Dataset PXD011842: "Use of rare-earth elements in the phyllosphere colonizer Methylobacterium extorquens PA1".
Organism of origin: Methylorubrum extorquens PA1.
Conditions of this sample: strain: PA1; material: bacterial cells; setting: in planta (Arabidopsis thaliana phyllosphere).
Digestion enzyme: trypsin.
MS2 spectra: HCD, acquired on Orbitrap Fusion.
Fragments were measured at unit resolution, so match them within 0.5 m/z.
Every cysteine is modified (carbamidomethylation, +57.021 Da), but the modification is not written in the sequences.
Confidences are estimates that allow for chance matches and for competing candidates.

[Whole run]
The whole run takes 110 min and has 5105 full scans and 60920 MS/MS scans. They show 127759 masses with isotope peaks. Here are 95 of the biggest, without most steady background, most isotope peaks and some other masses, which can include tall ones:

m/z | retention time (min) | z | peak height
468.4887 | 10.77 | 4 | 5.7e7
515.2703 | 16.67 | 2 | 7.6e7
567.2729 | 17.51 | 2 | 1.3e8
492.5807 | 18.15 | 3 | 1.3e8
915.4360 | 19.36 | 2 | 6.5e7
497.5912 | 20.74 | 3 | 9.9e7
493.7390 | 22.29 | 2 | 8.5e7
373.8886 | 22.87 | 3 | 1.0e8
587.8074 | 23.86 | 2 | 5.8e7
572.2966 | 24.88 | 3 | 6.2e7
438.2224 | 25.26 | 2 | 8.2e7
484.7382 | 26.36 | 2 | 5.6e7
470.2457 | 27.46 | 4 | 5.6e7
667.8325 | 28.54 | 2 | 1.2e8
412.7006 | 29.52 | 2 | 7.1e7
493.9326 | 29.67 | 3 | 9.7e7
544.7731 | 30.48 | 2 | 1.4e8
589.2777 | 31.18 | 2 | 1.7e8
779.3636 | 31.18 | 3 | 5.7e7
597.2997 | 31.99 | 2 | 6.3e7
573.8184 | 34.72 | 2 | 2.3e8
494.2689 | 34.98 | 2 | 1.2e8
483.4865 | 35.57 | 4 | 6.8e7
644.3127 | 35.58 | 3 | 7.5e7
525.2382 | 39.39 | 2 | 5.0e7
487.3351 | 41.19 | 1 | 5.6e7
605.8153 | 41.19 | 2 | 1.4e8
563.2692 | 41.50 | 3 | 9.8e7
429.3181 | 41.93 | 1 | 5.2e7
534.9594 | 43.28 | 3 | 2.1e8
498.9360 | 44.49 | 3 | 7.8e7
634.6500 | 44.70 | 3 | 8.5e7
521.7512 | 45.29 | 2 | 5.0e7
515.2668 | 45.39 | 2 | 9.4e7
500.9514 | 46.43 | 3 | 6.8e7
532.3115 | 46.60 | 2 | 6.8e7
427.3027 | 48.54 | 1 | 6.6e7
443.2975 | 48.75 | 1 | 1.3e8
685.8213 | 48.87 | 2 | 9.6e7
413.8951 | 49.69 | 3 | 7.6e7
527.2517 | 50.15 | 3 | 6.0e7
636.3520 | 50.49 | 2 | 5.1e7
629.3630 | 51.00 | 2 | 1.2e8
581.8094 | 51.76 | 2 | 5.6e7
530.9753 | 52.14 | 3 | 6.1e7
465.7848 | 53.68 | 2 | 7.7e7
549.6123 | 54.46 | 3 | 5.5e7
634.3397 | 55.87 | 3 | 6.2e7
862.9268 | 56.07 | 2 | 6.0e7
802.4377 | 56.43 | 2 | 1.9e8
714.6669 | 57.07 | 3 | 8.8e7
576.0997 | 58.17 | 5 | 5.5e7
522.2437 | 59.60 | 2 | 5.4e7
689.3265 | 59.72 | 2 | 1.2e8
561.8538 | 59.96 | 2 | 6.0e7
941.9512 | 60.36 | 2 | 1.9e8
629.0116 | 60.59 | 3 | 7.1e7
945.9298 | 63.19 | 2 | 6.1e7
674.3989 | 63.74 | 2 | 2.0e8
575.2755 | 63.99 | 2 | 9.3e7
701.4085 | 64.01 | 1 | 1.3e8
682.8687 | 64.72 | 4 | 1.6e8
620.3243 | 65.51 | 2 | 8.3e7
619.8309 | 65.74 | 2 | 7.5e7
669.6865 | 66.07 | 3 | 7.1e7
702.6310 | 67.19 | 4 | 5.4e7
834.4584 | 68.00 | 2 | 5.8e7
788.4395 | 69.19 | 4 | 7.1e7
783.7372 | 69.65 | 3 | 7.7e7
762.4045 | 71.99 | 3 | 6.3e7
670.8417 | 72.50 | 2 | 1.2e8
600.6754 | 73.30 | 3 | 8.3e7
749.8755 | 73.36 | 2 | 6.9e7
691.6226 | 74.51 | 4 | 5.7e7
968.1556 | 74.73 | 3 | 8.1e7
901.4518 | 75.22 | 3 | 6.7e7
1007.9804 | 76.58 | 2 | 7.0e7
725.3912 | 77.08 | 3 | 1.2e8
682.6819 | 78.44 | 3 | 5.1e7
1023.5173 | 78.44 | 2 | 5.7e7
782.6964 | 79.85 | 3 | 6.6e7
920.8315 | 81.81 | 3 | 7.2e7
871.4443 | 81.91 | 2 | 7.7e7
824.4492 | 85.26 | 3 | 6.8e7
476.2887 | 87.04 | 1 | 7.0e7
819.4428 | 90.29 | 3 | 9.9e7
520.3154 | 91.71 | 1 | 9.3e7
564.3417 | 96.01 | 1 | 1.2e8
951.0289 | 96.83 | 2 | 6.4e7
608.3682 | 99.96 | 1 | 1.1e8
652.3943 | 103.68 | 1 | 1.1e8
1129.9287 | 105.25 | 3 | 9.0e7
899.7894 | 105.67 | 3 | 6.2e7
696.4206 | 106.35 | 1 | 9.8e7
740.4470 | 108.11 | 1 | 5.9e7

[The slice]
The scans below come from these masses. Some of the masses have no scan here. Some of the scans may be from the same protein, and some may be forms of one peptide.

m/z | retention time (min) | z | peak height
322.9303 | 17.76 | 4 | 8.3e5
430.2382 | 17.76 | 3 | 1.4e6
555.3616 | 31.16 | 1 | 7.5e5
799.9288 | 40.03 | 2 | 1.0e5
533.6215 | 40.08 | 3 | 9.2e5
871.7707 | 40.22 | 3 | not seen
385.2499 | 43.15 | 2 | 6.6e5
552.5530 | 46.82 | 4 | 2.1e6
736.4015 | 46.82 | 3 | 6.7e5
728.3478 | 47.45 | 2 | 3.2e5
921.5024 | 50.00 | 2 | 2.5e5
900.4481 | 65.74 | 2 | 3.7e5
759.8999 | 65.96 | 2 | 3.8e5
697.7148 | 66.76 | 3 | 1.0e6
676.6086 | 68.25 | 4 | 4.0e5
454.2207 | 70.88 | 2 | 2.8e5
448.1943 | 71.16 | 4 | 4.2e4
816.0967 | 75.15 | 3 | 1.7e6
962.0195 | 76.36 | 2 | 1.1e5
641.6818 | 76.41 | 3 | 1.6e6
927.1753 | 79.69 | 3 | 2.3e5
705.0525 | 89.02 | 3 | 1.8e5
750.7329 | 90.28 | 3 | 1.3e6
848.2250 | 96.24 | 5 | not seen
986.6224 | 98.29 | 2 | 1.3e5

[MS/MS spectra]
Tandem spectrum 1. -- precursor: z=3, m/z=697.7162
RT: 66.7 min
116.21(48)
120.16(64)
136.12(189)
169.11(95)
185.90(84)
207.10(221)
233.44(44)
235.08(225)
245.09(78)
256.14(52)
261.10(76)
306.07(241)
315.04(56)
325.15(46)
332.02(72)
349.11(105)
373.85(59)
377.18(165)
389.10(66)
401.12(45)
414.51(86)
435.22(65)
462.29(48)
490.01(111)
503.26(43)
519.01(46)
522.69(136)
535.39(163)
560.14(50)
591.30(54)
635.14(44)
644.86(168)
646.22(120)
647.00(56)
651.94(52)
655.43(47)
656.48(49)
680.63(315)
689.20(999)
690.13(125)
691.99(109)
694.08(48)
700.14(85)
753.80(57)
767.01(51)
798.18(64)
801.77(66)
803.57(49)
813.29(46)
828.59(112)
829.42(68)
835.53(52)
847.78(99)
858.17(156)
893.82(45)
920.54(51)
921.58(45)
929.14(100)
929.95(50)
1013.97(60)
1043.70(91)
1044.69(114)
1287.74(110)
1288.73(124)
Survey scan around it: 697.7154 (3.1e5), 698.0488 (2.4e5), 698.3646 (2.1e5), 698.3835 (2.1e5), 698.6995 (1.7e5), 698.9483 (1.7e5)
Candidates, best first: {"AYAAIANEPFPVQAIPYKK": 0.99}
Protein: L,D-transpeptidase (KEC54_01260, A0A1P8QLA1, Methylorubrum extorquens)
Annotation: y4 535.39, y9 1043.70, y9^2 522.69, y11 1287.74, y11^2 644.86, y14^2 801.77, y15^2 858.17, y16^2 893.82, y17^2 929.14, b2 235.08, b3 306.07, b4 377.18, y12-H2O^2 700.14, a2 207.10, a5 462.29, parent-H2O^3 691.99, immonium F 120.16, immonium Y 136.12

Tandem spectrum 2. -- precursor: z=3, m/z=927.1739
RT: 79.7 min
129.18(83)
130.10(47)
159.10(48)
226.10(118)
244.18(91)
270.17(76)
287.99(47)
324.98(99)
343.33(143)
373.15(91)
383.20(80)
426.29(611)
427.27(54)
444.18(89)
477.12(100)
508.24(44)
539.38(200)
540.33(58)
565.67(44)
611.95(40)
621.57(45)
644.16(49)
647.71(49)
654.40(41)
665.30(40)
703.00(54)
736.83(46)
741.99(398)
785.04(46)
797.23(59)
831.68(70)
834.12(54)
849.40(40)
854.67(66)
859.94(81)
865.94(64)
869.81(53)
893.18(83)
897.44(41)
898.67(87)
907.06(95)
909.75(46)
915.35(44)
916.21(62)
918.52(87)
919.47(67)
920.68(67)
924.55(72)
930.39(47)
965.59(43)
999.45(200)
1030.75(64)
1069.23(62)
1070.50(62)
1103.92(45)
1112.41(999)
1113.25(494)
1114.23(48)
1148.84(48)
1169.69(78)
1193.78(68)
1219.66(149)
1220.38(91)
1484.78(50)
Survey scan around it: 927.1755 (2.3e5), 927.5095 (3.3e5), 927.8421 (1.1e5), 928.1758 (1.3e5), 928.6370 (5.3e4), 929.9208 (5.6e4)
Candidates, best first: no reliable match

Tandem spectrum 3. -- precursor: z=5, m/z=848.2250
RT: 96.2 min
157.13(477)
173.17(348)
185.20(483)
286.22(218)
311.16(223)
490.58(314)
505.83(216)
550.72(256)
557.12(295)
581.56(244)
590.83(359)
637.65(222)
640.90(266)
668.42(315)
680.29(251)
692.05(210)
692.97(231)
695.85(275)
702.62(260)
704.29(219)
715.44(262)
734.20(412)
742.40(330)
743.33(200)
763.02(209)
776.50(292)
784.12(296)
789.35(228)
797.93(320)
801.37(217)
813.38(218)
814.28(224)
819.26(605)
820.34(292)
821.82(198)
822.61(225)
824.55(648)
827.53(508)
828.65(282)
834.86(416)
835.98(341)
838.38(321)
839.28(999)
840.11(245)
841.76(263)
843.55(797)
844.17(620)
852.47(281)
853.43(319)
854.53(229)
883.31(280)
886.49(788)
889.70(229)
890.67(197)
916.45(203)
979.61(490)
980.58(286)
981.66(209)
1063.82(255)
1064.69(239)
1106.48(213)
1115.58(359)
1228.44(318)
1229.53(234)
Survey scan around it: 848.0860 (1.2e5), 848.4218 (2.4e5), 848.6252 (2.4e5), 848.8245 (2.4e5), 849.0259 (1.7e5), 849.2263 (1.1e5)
Candidates, best first: {"AITPDRWLNEGETVTVGGLTFDIWHAPGHSPGSVVFMSR": 0.45, "none of these": 0.55}
Protein: Uncharacterized protein (BK022_23085, A0A1S1P4N7, Methylorubrum extorquens), if the peptide is right
Annotation: y9 979.61, y19^2 1063.82, y23^2 1228.44, y23^3 819.26, y24^3 852.47, b2 185.20, b3 286.22, b12^2 692.05, b13^2 742.40, a2 or y1-H2O 157.13, y9 iso1 980.58

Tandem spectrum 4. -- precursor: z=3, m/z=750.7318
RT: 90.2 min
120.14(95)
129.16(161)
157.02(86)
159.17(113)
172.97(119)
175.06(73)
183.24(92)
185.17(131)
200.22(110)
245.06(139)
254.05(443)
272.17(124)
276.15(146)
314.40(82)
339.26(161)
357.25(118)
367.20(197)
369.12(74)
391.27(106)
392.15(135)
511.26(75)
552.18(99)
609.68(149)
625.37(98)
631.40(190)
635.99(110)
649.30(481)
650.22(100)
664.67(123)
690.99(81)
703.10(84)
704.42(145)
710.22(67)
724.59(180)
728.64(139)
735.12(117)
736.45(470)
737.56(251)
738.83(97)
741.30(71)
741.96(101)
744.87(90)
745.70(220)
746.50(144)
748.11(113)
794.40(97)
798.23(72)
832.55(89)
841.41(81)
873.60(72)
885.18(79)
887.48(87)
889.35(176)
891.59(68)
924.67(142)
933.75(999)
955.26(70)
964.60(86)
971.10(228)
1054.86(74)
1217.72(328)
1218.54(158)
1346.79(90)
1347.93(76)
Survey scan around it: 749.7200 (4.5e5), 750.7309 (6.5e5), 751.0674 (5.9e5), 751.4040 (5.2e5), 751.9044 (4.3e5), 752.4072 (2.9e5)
Candidates, best first: {"LASIPFFKEPGVDLSPFETR": 0.99}
Protein: Crp/Fnr family transcriptional regulator (BK022_19890, A0A1S1P0Y5, Methylorubrum extorquens)
Annotation: y1 175.06, y2 276.15, y5 649.30, y6 736.45, y8 964.60, y11 1217.72, y11^2 609.68, y12 1346.79, y15^2 885.18, y16^2 933.75, b2 185.17, b3 272.17, y5-H2O 631.40, y16-H2O^2 924.67, b4-H2O 367.20, b8-NH3 887.48, a4 357.25, parent-H2O^3 744.87, immonium F 120.14, y5 iso1 650.22, y6 iso1 737.56, y11 iso1 1218.54, y12 iso1 1347.93

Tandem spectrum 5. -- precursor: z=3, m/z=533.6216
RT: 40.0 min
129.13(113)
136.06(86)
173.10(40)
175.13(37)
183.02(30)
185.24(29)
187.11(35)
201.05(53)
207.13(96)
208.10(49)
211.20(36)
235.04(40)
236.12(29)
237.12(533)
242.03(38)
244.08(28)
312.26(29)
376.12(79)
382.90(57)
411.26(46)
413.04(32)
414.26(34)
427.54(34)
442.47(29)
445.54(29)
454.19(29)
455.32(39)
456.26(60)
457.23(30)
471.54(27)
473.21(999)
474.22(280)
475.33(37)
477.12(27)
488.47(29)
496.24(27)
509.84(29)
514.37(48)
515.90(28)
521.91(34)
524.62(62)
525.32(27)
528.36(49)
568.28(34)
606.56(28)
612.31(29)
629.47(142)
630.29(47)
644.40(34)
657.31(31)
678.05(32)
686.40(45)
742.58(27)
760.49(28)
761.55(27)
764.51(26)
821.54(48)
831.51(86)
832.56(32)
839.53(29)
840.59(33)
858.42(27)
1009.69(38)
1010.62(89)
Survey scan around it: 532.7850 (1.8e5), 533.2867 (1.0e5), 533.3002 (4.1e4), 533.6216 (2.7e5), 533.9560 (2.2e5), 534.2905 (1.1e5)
Candidates, best first: {"EVDKLQSGLGVPGGSR": 0.90}
Protein: L,D-transpeptidase (KEC54_01260, A0A1P8QLA1, Methylorubrum extorquens)
Annotation: y1 175.13, y4 376.12, y5 473.21, y7 629.47, b10^2 514.37, y2-H2O 244.08, b4-H2O 454.19, b5-NH3 568.28, b10-NH3 1010.62, a2 201.05, y5^2 or b4^2 237.12, y5 iso1 474.22, y7 iso1 630.29

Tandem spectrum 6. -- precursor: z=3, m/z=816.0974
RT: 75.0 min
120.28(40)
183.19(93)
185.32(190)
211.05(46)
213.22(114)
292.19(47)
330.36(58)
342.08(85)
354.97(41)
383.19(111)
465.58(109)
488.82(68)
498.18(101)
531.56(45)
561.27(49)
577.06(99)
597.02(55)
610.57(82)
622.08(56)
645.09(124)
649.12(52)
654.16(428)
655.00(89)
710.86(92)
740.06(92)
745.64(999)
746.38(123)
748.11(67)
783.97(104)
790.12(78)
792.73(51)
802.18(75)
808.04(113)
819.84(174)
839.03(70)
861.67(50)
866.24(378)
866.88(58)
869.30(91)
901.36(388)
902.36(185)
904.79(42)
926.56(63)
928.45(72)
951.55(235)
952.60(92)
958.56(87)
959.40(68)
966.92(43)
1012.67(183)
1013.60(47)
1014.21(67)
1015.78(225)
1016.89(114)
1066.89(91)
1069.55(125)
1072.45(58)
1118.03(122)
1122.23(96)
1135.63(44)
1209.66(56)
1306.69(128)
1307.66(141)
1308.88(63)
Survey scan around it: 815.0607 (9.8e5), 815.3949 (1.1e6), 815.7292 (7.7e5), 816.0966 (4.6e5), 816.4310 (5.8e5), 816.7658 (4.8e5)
Candidates, best first: {"VLPLGDDVAFIPGHGPTGTLGQER": 0.99}
Protein: Uncharacterized protein (BK022_23085, A0A1S1P4N7, Methylorubrum extorquens)
Annotation: y8 861.67, y9 958.56, y10 1015.78, y11^2 577.06, y12 1209.66, y13 1306.69, y13^2 654.16, y14^2 710.86, y15^2 783.97, y16^2 819.84, y17^2 869.30, y18^2 926.56, y20^2 1012.67, y22^2 1118.03, b2 213.22, b22^2 1072.45, y11-NH3 1135.63, y13-H2O^2 645.09, b3-H2O 292.19, b12-H2O^2 610.57, a2 185.32, immonium F 120.28, y9 iso1 959.40, y10 iso1 1016.89

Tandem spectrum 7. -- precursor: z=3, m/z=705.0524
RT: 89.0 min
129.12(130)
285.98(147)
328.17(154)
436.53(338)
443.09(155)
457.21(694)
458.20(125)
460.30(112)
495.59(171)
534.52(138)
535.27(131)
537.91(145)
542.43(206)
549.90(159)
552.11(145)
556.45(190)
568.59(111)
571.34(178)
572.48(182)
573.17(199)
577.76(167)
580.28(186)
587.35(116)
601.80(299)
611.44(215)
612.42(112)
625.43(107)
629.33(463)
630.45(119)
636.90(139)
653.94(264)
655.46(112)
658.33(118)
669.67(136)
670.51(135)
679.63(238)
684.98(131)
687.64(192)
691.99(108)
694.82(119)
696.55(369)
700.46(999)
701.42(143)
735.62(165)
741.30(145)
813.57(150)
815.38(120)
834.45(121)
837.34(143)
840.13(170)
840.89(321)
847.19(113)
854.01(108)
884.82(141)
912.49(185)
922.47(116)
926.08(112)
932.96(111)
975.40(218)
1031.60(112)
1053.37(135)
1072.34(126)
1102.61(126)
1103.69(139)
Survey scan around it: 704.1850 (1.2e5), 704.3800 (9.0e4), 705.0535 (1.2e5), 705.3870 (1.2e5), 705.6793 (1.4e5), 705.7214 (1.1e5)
Candidates, best first: {"LRDLGLTDFAVVLAGDPQGR": 0.99}
Protein: Glycosyltransferase family 4 protein (KEC54_09310, A0AAX3WNB9, Methylorubrum extorquens)
Annotation: y4 457.21, y5 572.48, y6 629.33, y7 700.46, y8 813.57, y9 912.49, y18^2 922.47, b9 1031.60, b10 1102.61, b10^2 552.11, y4 iso1 458.20, y6 iso1 630.45, y7 iso1 701.42

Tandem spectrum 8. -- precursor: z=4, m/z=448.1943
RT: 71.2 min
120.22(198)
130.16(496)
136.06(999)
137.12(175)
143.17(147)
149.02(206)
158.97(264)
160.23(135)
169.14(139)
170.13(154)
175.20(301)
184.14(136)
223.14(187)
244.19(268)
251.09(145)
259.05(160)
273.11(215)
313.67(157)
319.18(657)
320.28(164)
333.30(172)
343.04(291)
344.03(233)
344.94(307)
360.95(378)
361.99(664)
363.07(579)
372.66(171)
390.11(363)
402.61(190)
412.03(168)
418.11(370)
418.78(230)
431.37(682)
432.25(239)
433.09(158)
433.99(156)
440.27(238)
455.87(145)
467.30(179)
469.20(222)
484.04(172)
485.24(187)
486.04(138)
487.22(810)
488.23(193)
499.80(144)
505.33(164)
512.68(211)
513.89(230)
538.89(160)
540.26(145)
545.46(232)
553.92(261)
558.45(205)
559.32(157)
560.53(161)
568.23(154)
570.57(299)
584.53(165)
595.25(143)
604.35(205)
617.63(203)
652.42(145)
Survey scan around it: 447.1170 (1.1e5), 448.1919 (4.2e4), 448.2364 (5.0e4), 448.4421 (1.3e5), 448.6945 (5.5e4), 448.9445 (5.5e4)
Candidates, best first: unassigned

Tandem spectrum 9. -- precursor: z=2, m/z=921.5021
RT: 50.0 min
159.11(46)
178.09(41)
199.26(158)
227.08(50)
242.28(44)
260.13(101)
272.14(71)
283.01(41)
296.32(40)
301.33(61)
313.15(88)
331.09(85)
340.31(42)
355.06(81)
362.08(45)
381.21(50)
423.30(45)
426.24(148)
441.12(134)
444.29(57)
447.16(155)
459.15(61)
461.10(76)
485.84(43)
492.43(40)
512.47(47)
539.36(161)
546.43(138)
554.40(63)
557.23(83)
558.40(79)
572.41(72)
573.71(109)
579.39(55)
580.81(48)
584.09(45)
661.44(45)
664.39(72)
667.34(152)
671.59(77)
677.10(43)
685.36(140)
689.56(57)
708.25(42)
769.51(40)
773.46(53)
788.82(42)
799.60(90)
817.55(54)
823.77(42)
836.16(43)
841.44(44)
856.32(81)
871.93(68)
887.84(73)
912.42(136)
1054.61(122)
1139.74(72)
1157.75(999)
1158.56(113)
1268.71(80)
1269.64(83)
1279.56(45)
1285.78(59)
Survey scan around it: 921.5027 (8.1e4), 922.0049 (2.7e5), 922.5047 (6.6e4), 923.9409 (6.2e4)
Candidates, best first: {"LITGTAQPDAGTVAVGGSVK": 0.90}
Protein: Probable ATP-binding protein YbiT (BK022_03250, A0A1S1PCQ2, Methylorubrum extorquens)
Annotation: y5 447.16, y6 546.43, y9 817.55, y13 1157.75, y13^2 579.39, y14 1285.78, b2 227.08, b6 557.23, b7 685.36, b6-H2O 539.36, b7-H2O 667.34, b14-NH3 1279.56, a2 199.26, y18-H2O^2 or y9-H2O 799.60, y14-NH3 or a14 1268.71, parent-H2O^2 912.42, y13 iso1 1158.56

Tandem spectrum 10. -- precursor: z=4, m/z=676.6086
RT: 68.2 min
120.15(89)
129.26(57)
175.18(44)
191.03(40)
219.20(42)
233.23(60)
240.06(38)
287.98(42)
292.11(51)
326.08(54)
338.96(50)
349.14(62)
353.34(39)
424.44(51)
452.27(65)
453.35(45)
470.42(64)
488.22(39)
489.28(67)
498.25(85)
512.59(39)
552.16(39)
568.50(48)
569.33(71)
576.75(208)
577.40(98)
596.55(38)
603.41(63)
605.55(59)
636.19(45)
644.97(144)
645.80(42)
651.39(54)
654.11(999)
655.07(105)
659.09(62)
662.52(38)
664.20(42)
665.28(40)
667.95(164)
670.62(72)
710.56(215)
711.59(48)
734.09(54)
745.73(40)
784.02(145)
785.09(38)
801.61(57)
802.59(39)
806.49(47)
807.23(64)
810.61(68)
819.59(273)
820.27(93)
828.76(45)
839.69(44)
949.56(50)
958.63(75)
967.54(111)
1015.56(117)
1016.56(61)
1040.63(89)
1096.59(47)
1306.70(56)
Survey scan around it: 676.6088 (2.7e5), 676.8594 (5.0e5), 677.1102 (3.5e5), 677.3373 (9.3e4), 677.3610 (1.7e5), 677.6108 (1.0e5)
Relative to scan 6, the neutral mass is about 257.13 Da heavier. The peaks in common include scan 6's y9, y10, y13, y13^2, y14^2, y15^2 and y16^2. Shifted by that mass: that scan's b2 to 470.42 (b4 here).
Candidates, best first: {"EKVLPLGDDVAFIPGHGPTGTLGQER": 0.99}
Protein: Uncharacterized protein (BK022_23085, A0A1S1P4N7, Methylorubrum extorquens)
Annotation: y1 175.18, y4 489.28, y9 958.63, y10 1015.56, y13 1306.70, y13^2 654.11, y14^2 710.56, y15^2 784.02, y16^2 819.59, b4 470.42, b9 967.54, b11^2 569.33, b20^3 667.95, y13-H2O^2 644.97, b4-H2O 452.27, b6-H2O 662.52, b9-H2O 949.56, y11^2 or b17-H2O^3 576.75, immonium F 120.15, y10 iso1 1016.56

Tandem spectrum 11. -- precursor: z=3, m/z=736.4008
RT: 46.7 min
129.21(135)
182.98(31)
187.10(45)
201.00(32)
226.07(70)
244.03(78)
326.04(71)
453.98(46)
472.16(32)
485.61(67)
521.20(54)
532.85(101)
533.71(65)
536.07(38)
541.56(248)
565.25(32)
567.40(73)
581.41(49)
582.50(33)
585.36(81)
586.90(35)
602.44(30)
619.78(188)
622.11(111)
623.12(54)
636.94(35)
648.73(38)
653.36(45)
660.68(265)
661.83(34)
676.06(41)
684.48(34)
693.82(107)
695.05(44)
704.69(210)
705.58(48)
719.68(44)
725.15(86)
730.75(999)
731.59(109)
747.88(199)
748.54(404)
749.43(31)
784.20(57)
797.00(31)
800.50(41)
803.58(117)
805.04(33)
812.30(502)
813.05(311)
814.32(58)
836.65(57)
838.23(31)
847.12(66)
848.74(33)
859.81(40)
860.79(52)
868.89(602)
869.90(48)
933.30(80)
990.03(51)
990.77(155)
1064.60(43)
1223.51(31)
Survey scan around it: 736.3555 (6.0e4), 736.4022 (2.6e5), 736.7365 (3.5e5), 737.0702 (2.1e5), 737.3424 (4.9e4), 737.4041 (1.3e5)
Candidates, best first: {"EVDKLQSGLGVPGGSRNPLGAR": 0.90}
Protein: L,D-transpeptidase (KEC54_01260, A0A1P8QLA1, Methylorubrum extorquens)
Annotation: y11^2 541.56, y13^2 619.78, y14^2 676.06, y15^2 704.69, y16^2 747.88, y17^2 812.30, y18^2 868.89, y19^3 622.11, y20^2 990.03, y21^3 693.82, b4 472.16, b5 585.36, b7 800.50, b12 1223.51, b3-H2O 326.04, b5-H2O 567.40, y20^3 or b14-H2O^2 660.68, parent-H2O^3 730.75

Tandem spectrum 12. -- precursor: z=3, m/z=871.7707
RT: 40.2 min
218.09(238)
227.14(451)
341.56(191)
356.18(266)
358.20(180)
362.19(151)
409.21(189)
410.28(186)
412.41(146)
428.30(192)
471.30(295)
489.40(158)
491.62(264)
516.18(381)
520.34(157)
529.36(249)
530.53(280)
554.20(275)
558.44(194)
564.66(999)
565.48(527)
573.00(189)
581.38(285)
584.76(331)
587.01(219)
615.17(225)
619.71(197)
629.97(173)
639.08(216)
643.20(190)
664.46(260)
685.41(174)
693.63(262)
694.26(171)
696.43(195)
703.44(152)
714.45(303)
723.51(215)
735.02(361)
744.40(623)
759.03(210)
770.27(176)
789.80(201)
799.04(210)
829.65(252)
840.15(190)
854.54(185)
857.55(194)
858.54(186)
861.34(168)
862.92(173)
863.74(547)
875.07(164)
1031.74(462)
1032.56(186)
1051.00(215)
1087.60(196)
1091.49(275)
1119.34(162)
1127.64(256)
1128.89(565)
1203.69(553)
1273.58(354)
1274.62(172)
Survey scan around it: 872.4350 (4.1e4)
Candidates, best first: no reliable match

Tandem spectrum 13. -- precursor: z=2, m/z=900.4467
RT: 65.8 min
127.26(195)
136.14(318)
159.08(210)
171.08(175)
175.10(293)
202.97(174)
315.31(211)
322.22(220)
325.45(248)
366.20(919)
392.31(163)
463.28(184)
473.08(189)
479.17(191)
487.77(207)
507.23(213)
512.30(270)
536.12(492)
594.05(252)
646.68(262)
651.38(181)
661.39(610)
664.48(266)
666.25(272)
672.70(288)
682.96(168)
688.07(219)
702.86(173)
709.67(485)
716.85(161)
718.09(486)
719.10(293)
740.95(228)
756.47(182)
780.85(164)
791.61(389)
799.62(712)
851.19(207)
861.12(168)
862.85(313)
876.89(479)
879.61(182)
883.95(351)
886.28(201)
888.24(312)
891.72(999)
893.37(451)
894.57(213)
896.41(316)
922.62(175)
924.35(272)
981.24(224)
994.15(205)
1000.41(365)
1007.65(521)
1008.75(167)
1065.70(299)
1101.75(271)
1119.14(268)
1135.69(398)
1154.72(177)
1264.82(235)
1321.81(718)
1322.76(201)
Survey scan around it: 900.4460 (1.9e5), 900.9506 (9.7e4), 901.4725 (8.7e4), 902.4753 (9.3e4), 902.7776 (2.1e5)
Candidates, best first: {"AMYLWQNNKDTLFR": 0.99}
Protein: L,D-transpeptidase (KEC54_01260, A0A1P8QLA1, Methylorubrum extorquens)
Annotation: y2 322.22, y4 536.12, y5 651.38, y7 893.37, y8 1007.65, y9 1135.69, y10 1321.81, y10^2 661.39, y11^2 718.09, y12^2 799.62, b2 202.97, b3 366.20, b4 479.17, b10 1264.82, y1 or a2 175.10, parent-H2O^2 891.72, immonium Y 136.14, immonium W 159.08, y7 iso1 894.57, y8 iso1 1008.75, y10 iso1 1322.76

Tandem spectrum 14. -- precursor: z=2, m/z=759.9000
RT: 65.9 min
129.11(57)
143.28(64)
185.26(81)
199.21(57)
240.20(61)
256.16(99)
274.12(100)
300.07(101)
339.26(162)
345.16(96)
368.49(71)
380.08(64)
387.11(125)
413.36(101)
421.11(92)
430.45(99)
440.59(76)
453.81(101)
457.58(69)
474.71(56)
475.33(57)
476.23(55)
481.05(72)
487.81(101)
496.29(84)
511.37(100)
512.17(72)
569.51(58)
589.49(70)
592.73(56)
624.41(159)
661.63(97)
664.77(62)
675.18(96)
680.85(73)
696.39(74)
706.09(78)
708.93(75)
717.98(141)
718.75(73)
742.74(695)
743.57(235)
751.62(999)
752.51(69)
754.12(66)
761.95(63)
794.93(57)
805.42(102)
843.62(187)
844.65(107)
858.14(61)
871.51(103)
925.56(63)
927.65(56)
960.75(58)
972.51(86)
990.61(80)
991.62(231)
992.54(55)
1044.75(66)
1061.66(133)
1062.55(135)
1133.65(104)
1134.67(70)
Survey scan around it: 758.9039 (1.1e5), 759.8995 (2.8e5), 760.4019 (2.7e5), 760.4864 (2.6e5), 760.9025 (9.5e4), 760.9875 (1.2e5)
Candidates, best first: {"GTDLAAFTPSAVAAAR": 0.90}
Protein: Glycosyltransferase family 4 protein (KEC54_09310, A0AAX3WNB9, Methylorubrum extorquens)
Annotation: y8 742.74, y9 843.62, y10 990.61, y11 1061.66, b3 274.12, b4 387.11, y9-H2O^2 413.36, y10-H2O 972.51, y11-NH3 1044.75, b3-H2O 256.16, b6-H2O 511.37, y8 iso1 743.57, y9 iso1 844.65

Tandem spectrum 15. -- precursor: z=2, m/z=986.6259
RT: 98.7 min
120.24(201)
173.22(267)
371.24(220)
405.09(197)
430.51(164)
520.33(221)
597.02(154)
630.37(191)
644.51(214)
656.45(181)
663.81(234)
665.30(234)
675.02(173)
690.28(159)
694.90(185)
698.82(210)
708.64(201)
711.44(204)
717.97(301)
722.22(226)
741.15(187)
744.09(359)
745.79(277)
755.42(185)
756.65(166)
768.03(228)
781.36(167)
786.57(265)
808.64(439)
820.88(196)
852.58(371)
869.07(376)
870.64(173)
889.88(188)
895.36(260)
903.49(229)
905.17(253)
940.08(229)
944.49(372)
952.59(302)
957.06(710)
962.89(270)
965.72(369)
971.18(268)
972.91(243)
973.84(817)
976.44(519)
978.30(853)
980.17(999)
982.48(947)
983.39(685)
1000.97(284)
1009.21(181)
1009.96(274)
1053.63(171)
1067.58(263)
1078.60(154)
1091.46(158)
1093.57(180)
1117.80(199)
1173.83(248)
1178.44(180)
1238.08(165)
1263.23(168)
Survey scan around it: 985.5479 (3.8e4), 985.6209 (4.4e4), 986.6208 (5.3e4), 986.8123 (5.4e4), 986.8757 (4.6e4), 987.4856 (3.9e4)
Candidates, best first: unknown

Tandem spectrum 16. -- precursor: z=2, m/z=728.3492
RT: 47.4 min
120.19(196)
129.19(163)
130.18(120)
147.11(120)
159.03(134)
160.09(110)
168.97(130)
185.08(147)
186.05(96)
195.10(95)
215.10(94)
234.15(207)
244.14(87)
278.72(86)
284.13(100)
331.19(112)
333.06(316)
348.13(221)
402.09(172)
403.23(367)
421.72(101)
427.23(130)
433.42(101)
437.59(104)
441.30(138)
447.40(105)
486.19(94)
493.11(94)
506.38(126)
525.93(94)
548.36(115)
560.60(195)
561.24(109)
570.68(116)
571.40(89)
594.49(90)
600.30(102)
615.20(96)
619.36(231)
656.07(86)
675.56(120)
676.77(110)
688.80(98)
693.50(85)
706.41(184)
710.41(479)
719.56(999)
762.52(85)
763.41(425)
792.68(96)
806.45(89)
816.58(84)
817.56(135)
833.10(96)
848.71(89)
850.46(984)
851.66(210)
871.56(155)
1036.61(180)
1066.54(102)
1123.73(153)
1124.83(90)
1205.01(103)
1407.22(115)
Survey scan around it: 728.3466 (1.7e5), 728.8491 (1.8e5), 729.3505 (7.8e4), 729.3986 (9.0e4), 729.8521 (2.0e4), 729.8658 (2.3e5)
Candidates, best first: {"QGFSWSGSATVNSK": 0.99}
Protein: L,D-transpeptidase (KEC54_01260, A0A1P8QLA1, Methylorubrum extorquens)
Annotation: y1 147.11, y2 234.15, y3 348.13, y4 447.40, y5 548.36, y6 619.36, y7 706.41, y8 763.41, y9 850.46, y10 1036.61, b3 333.06, y1-H2O 129.19, y3-NH3 331.19, b4-NH3 403.23, parent-H2O^2 719.56, immonium F 120.19, immonium W 159.03, y9 iso1 851.66

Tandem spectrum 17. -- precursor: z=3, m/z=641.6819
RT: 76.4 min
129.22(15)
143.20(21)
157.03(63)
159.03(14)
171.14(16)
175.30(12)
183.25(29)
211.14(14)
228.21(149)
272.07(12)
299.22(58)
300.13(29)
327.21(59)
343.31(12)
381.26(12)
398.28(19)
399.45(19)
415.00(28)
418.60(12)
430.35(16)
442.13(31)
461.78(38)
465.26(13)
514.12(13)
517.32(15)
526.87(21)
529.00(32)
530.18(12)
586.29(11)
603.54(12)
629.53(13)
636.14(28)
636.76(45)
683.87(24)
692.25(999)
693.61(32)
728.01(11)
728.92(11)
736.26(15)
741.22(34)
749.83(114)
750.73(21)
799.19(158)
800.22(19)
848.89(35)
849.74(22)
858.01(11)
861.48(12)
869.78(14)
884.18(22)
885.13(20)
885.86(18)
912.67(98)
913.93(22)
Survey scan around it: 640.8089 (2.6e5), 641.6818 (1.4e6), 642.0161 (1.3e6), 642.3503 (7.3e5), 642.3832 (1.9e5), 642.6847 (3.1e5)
Candidates, best first: {"VGAVVDPGGDLDRIEAAIR": 0.99}
Protein: Uncharacterized protein (BK022_23085, A0A1S1P4N7, Methylorubrum extorquens)
Annotation: y7^2 415.00, y9^2 529.00, y13^2 692.25, y13^3 461.78, y14^2 749.83, y15^2 799.19, y17^2 884.18, y18^2 912.67, b3 228.21, b4 327.21, a4 299.22

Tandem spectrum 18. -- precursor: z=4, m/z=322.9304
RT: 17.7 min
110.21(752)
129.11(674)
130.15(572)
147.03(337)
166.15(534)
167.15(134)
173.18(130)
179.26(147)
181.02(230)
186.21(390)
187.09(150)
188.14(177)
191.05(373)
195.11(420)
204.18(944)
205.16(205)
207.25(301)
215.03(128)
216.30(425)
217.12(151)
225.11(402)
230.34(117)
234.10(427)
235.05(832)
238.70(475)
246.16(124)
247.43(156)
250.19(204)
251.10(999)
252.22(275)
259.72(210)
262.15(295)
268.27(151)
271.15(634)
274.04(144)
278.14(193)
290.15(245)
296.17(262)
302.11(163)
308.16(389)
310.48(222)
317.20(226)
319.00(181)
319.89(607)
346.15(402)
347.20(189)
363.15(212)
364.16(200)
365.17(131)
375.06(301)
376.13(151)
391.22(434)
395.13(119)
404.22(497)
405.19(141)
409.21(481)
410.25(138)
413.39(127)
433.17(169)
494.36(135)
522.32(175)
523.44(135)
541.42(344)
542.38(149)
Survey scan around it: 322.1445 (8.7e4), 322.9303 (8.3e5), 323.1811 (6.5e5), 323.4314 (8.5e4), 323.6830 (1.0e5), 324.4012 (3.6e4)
Candidates, best first: {"IHGTLEPHSIGK": 0.99}
Protein: L,D-transpeptidase (KEC54_01260, A0A1P8QLA1, Methylorubrum extorquens)
Annotation: y1 147.03, y2 204.18, y3 317.20, y4 404.22, y5 541.42, y6^2 319.89, b2 251.10, b3 308.16, b4 409.21, b5 522.32, y1-H2O 129.11, b3-H2O 290.15, b4-H2O 391.22, y4 iso1 405.19, b4 iso1 410.25, y5 iso1 542.38

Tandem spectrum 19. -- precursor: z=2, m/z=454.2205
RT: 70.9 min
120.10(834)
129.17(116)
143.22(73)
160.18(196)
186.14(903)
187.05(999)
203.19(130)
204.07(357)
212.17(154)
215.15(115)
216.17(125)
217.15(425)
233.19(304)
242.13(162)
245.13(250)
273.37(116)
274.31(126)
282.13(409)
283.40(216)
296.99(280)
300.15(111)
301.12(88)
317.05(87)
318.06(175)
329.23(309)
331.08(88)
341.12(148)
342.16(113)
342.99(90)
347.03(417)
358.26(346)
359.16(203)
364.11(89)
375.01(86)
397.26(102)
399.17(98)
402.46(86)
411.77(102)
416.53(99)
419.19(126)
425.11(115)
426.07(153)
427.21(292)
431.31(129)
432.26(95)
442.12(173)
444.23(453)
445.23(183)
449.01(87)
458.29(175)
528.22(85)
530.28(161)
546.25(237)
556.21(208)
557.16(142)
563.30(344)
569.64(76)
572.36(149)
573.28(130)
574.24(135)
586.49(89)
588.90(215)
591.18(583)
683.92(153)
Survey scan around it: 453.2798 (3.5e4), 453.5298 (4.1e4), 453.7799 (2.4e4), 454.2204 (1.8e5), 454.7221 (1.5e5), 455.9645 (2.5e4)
Candidates, best first: {"MTNPFLQG": 0.85, "none of these": 0.15}
Protein: Uncharacterized protein (BK022_23085, A0A1S1P4N7, Methylorubrum extorquens)
Annotation: y2 204.07, y3 317.05, b2 233.19, b3 347.03, b4 444.23, b5 591.18, y2-H2O 186.14, y3-NH3 300.15, b2-H2O 215.15, b4-H2O 426.07, b4-NH3 427.21, b5-NH3 574.24, immonium F 120.10

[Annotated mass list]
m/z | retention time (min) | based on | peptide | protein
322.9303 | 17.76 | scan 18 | IHGTLEPHSIGK | L,D-transpeptidase (A0A1P8QLA1)
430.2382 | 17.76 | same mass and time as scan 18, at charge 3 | IHGTLEPHSIGK | L,D-transpeptidase (A0A1P8QLA1)
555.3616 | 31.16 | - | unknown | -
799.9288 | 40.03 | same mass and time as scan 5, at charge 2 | EVDKLQSGLGVPGGSR | L,D-transpeptidase (A0A1P8QLA1)
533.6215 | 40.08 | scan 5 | EVDKLQSGLGVPGGSR | L,D-transpeptidase (A0A1P8QLA1)
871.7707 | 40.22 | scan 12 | unknown | -
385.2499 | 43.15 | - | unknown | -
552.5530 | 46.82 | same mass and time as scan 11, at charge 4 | EVDKLQSGLGVPGGSRNPLGAR | L,D-transpeptidase (A0A1P8QLA1)
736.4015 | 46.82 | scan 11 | EVDKLQSGLGVPGGSRNPLGAR | L,D-transpeptidase (A0A1P8QLA1)
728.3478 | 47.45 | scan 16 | QGFSWSGSATVNSK | L,D-transpeptidase (A0A1P8QLA1)
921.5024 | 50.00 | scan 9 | LITGTAQPDAGTVAVGGSVK | Probable ATP-binding protein YbiT (A0A1S1PCQ2)
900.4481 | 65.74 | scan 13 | AMYLWQNNKDTLFR | L,D-transpeptidase (A0A1P8QLA1)
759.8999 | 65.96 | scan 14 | GTDLAAFTPSAVAAAR | Glycosyltransferase family 4 protein (A0AAX3WNB9)
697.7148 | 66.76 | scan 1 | AYAAIANEPFPVQAIPYKK | L,D-transpeptidase (A0A1P8QLA1)
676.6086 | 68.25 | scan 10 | EKVLPLGDDVAFIPGHGPTGTLGQER | Uncharacterized protein (A0A1S1P4N7)
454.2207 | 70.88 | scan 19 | MTNPFLQG | Uncharacterized protein (A0A1S1P4N7)
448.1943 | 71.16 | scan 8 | unknown | -
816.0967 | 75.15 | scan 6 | VLPLGDDVAFIPGHGPTGTLGQER | Uncharacterized protein (A0A1S1P4N7)
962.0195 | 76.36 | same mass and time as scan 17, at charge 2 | VGAVVDPGGDLDRIEAAIR | Uncharacterized protein (A0A1S1P4N7)
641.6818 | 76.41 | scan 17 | VGAVVDPGGDLDRIEAAIR | Uncharacterized protein (A0A1S1P4N7)
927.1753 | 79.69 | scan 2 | unknown | -
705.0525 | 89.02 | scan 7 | LRDLGLTDFAVVLAGDPQGR | Glycosyltransferase family 4 protein (A0AAX3WNB9)
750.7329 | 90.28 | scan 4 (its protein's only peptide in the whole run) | LASIPFFKEPGVDLSPFETR | Crp/Fnr family transcriptional regulator (A0A1S1P0Y5) (rests on one peptide)
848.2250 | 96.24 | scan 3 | AITPDRWLNEGETVTVGGLTFDIWHAPGHSPGSVVFMSR (only a guess) | Uncharacterized protein (A0A1S1P4N7), if the peptide is right
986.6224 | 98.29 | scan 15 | unknown | -

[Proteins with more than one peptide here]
- Scans 1, 5, 11, 13, 16 and 18: 6 peptides of L,D-transpeptidase (KEC54_01260, A0A1P8QLA1, Methylorubrum extorquens). These scans cover residues 125-143, 192-205 and 227-274 of its 305 residues.
- Scans 6, 10, 17 and 19: 4 peptides of Uncharacterized protein (BK022_23085, A0A1S1P4N7, Methylorubrum extorquens). These scans cover residues 29-47 and 181-214 of its 214 residues. Scan 3 may belong here too.
- Scans 7 and 14: 2 peptides of Glycosyltransferase family 4 protein (KEC54_09310, A0AAX3WNB9, Methylorubrum extorquens). These scans cover residues 185-200 and 239-258 of its 409 residues.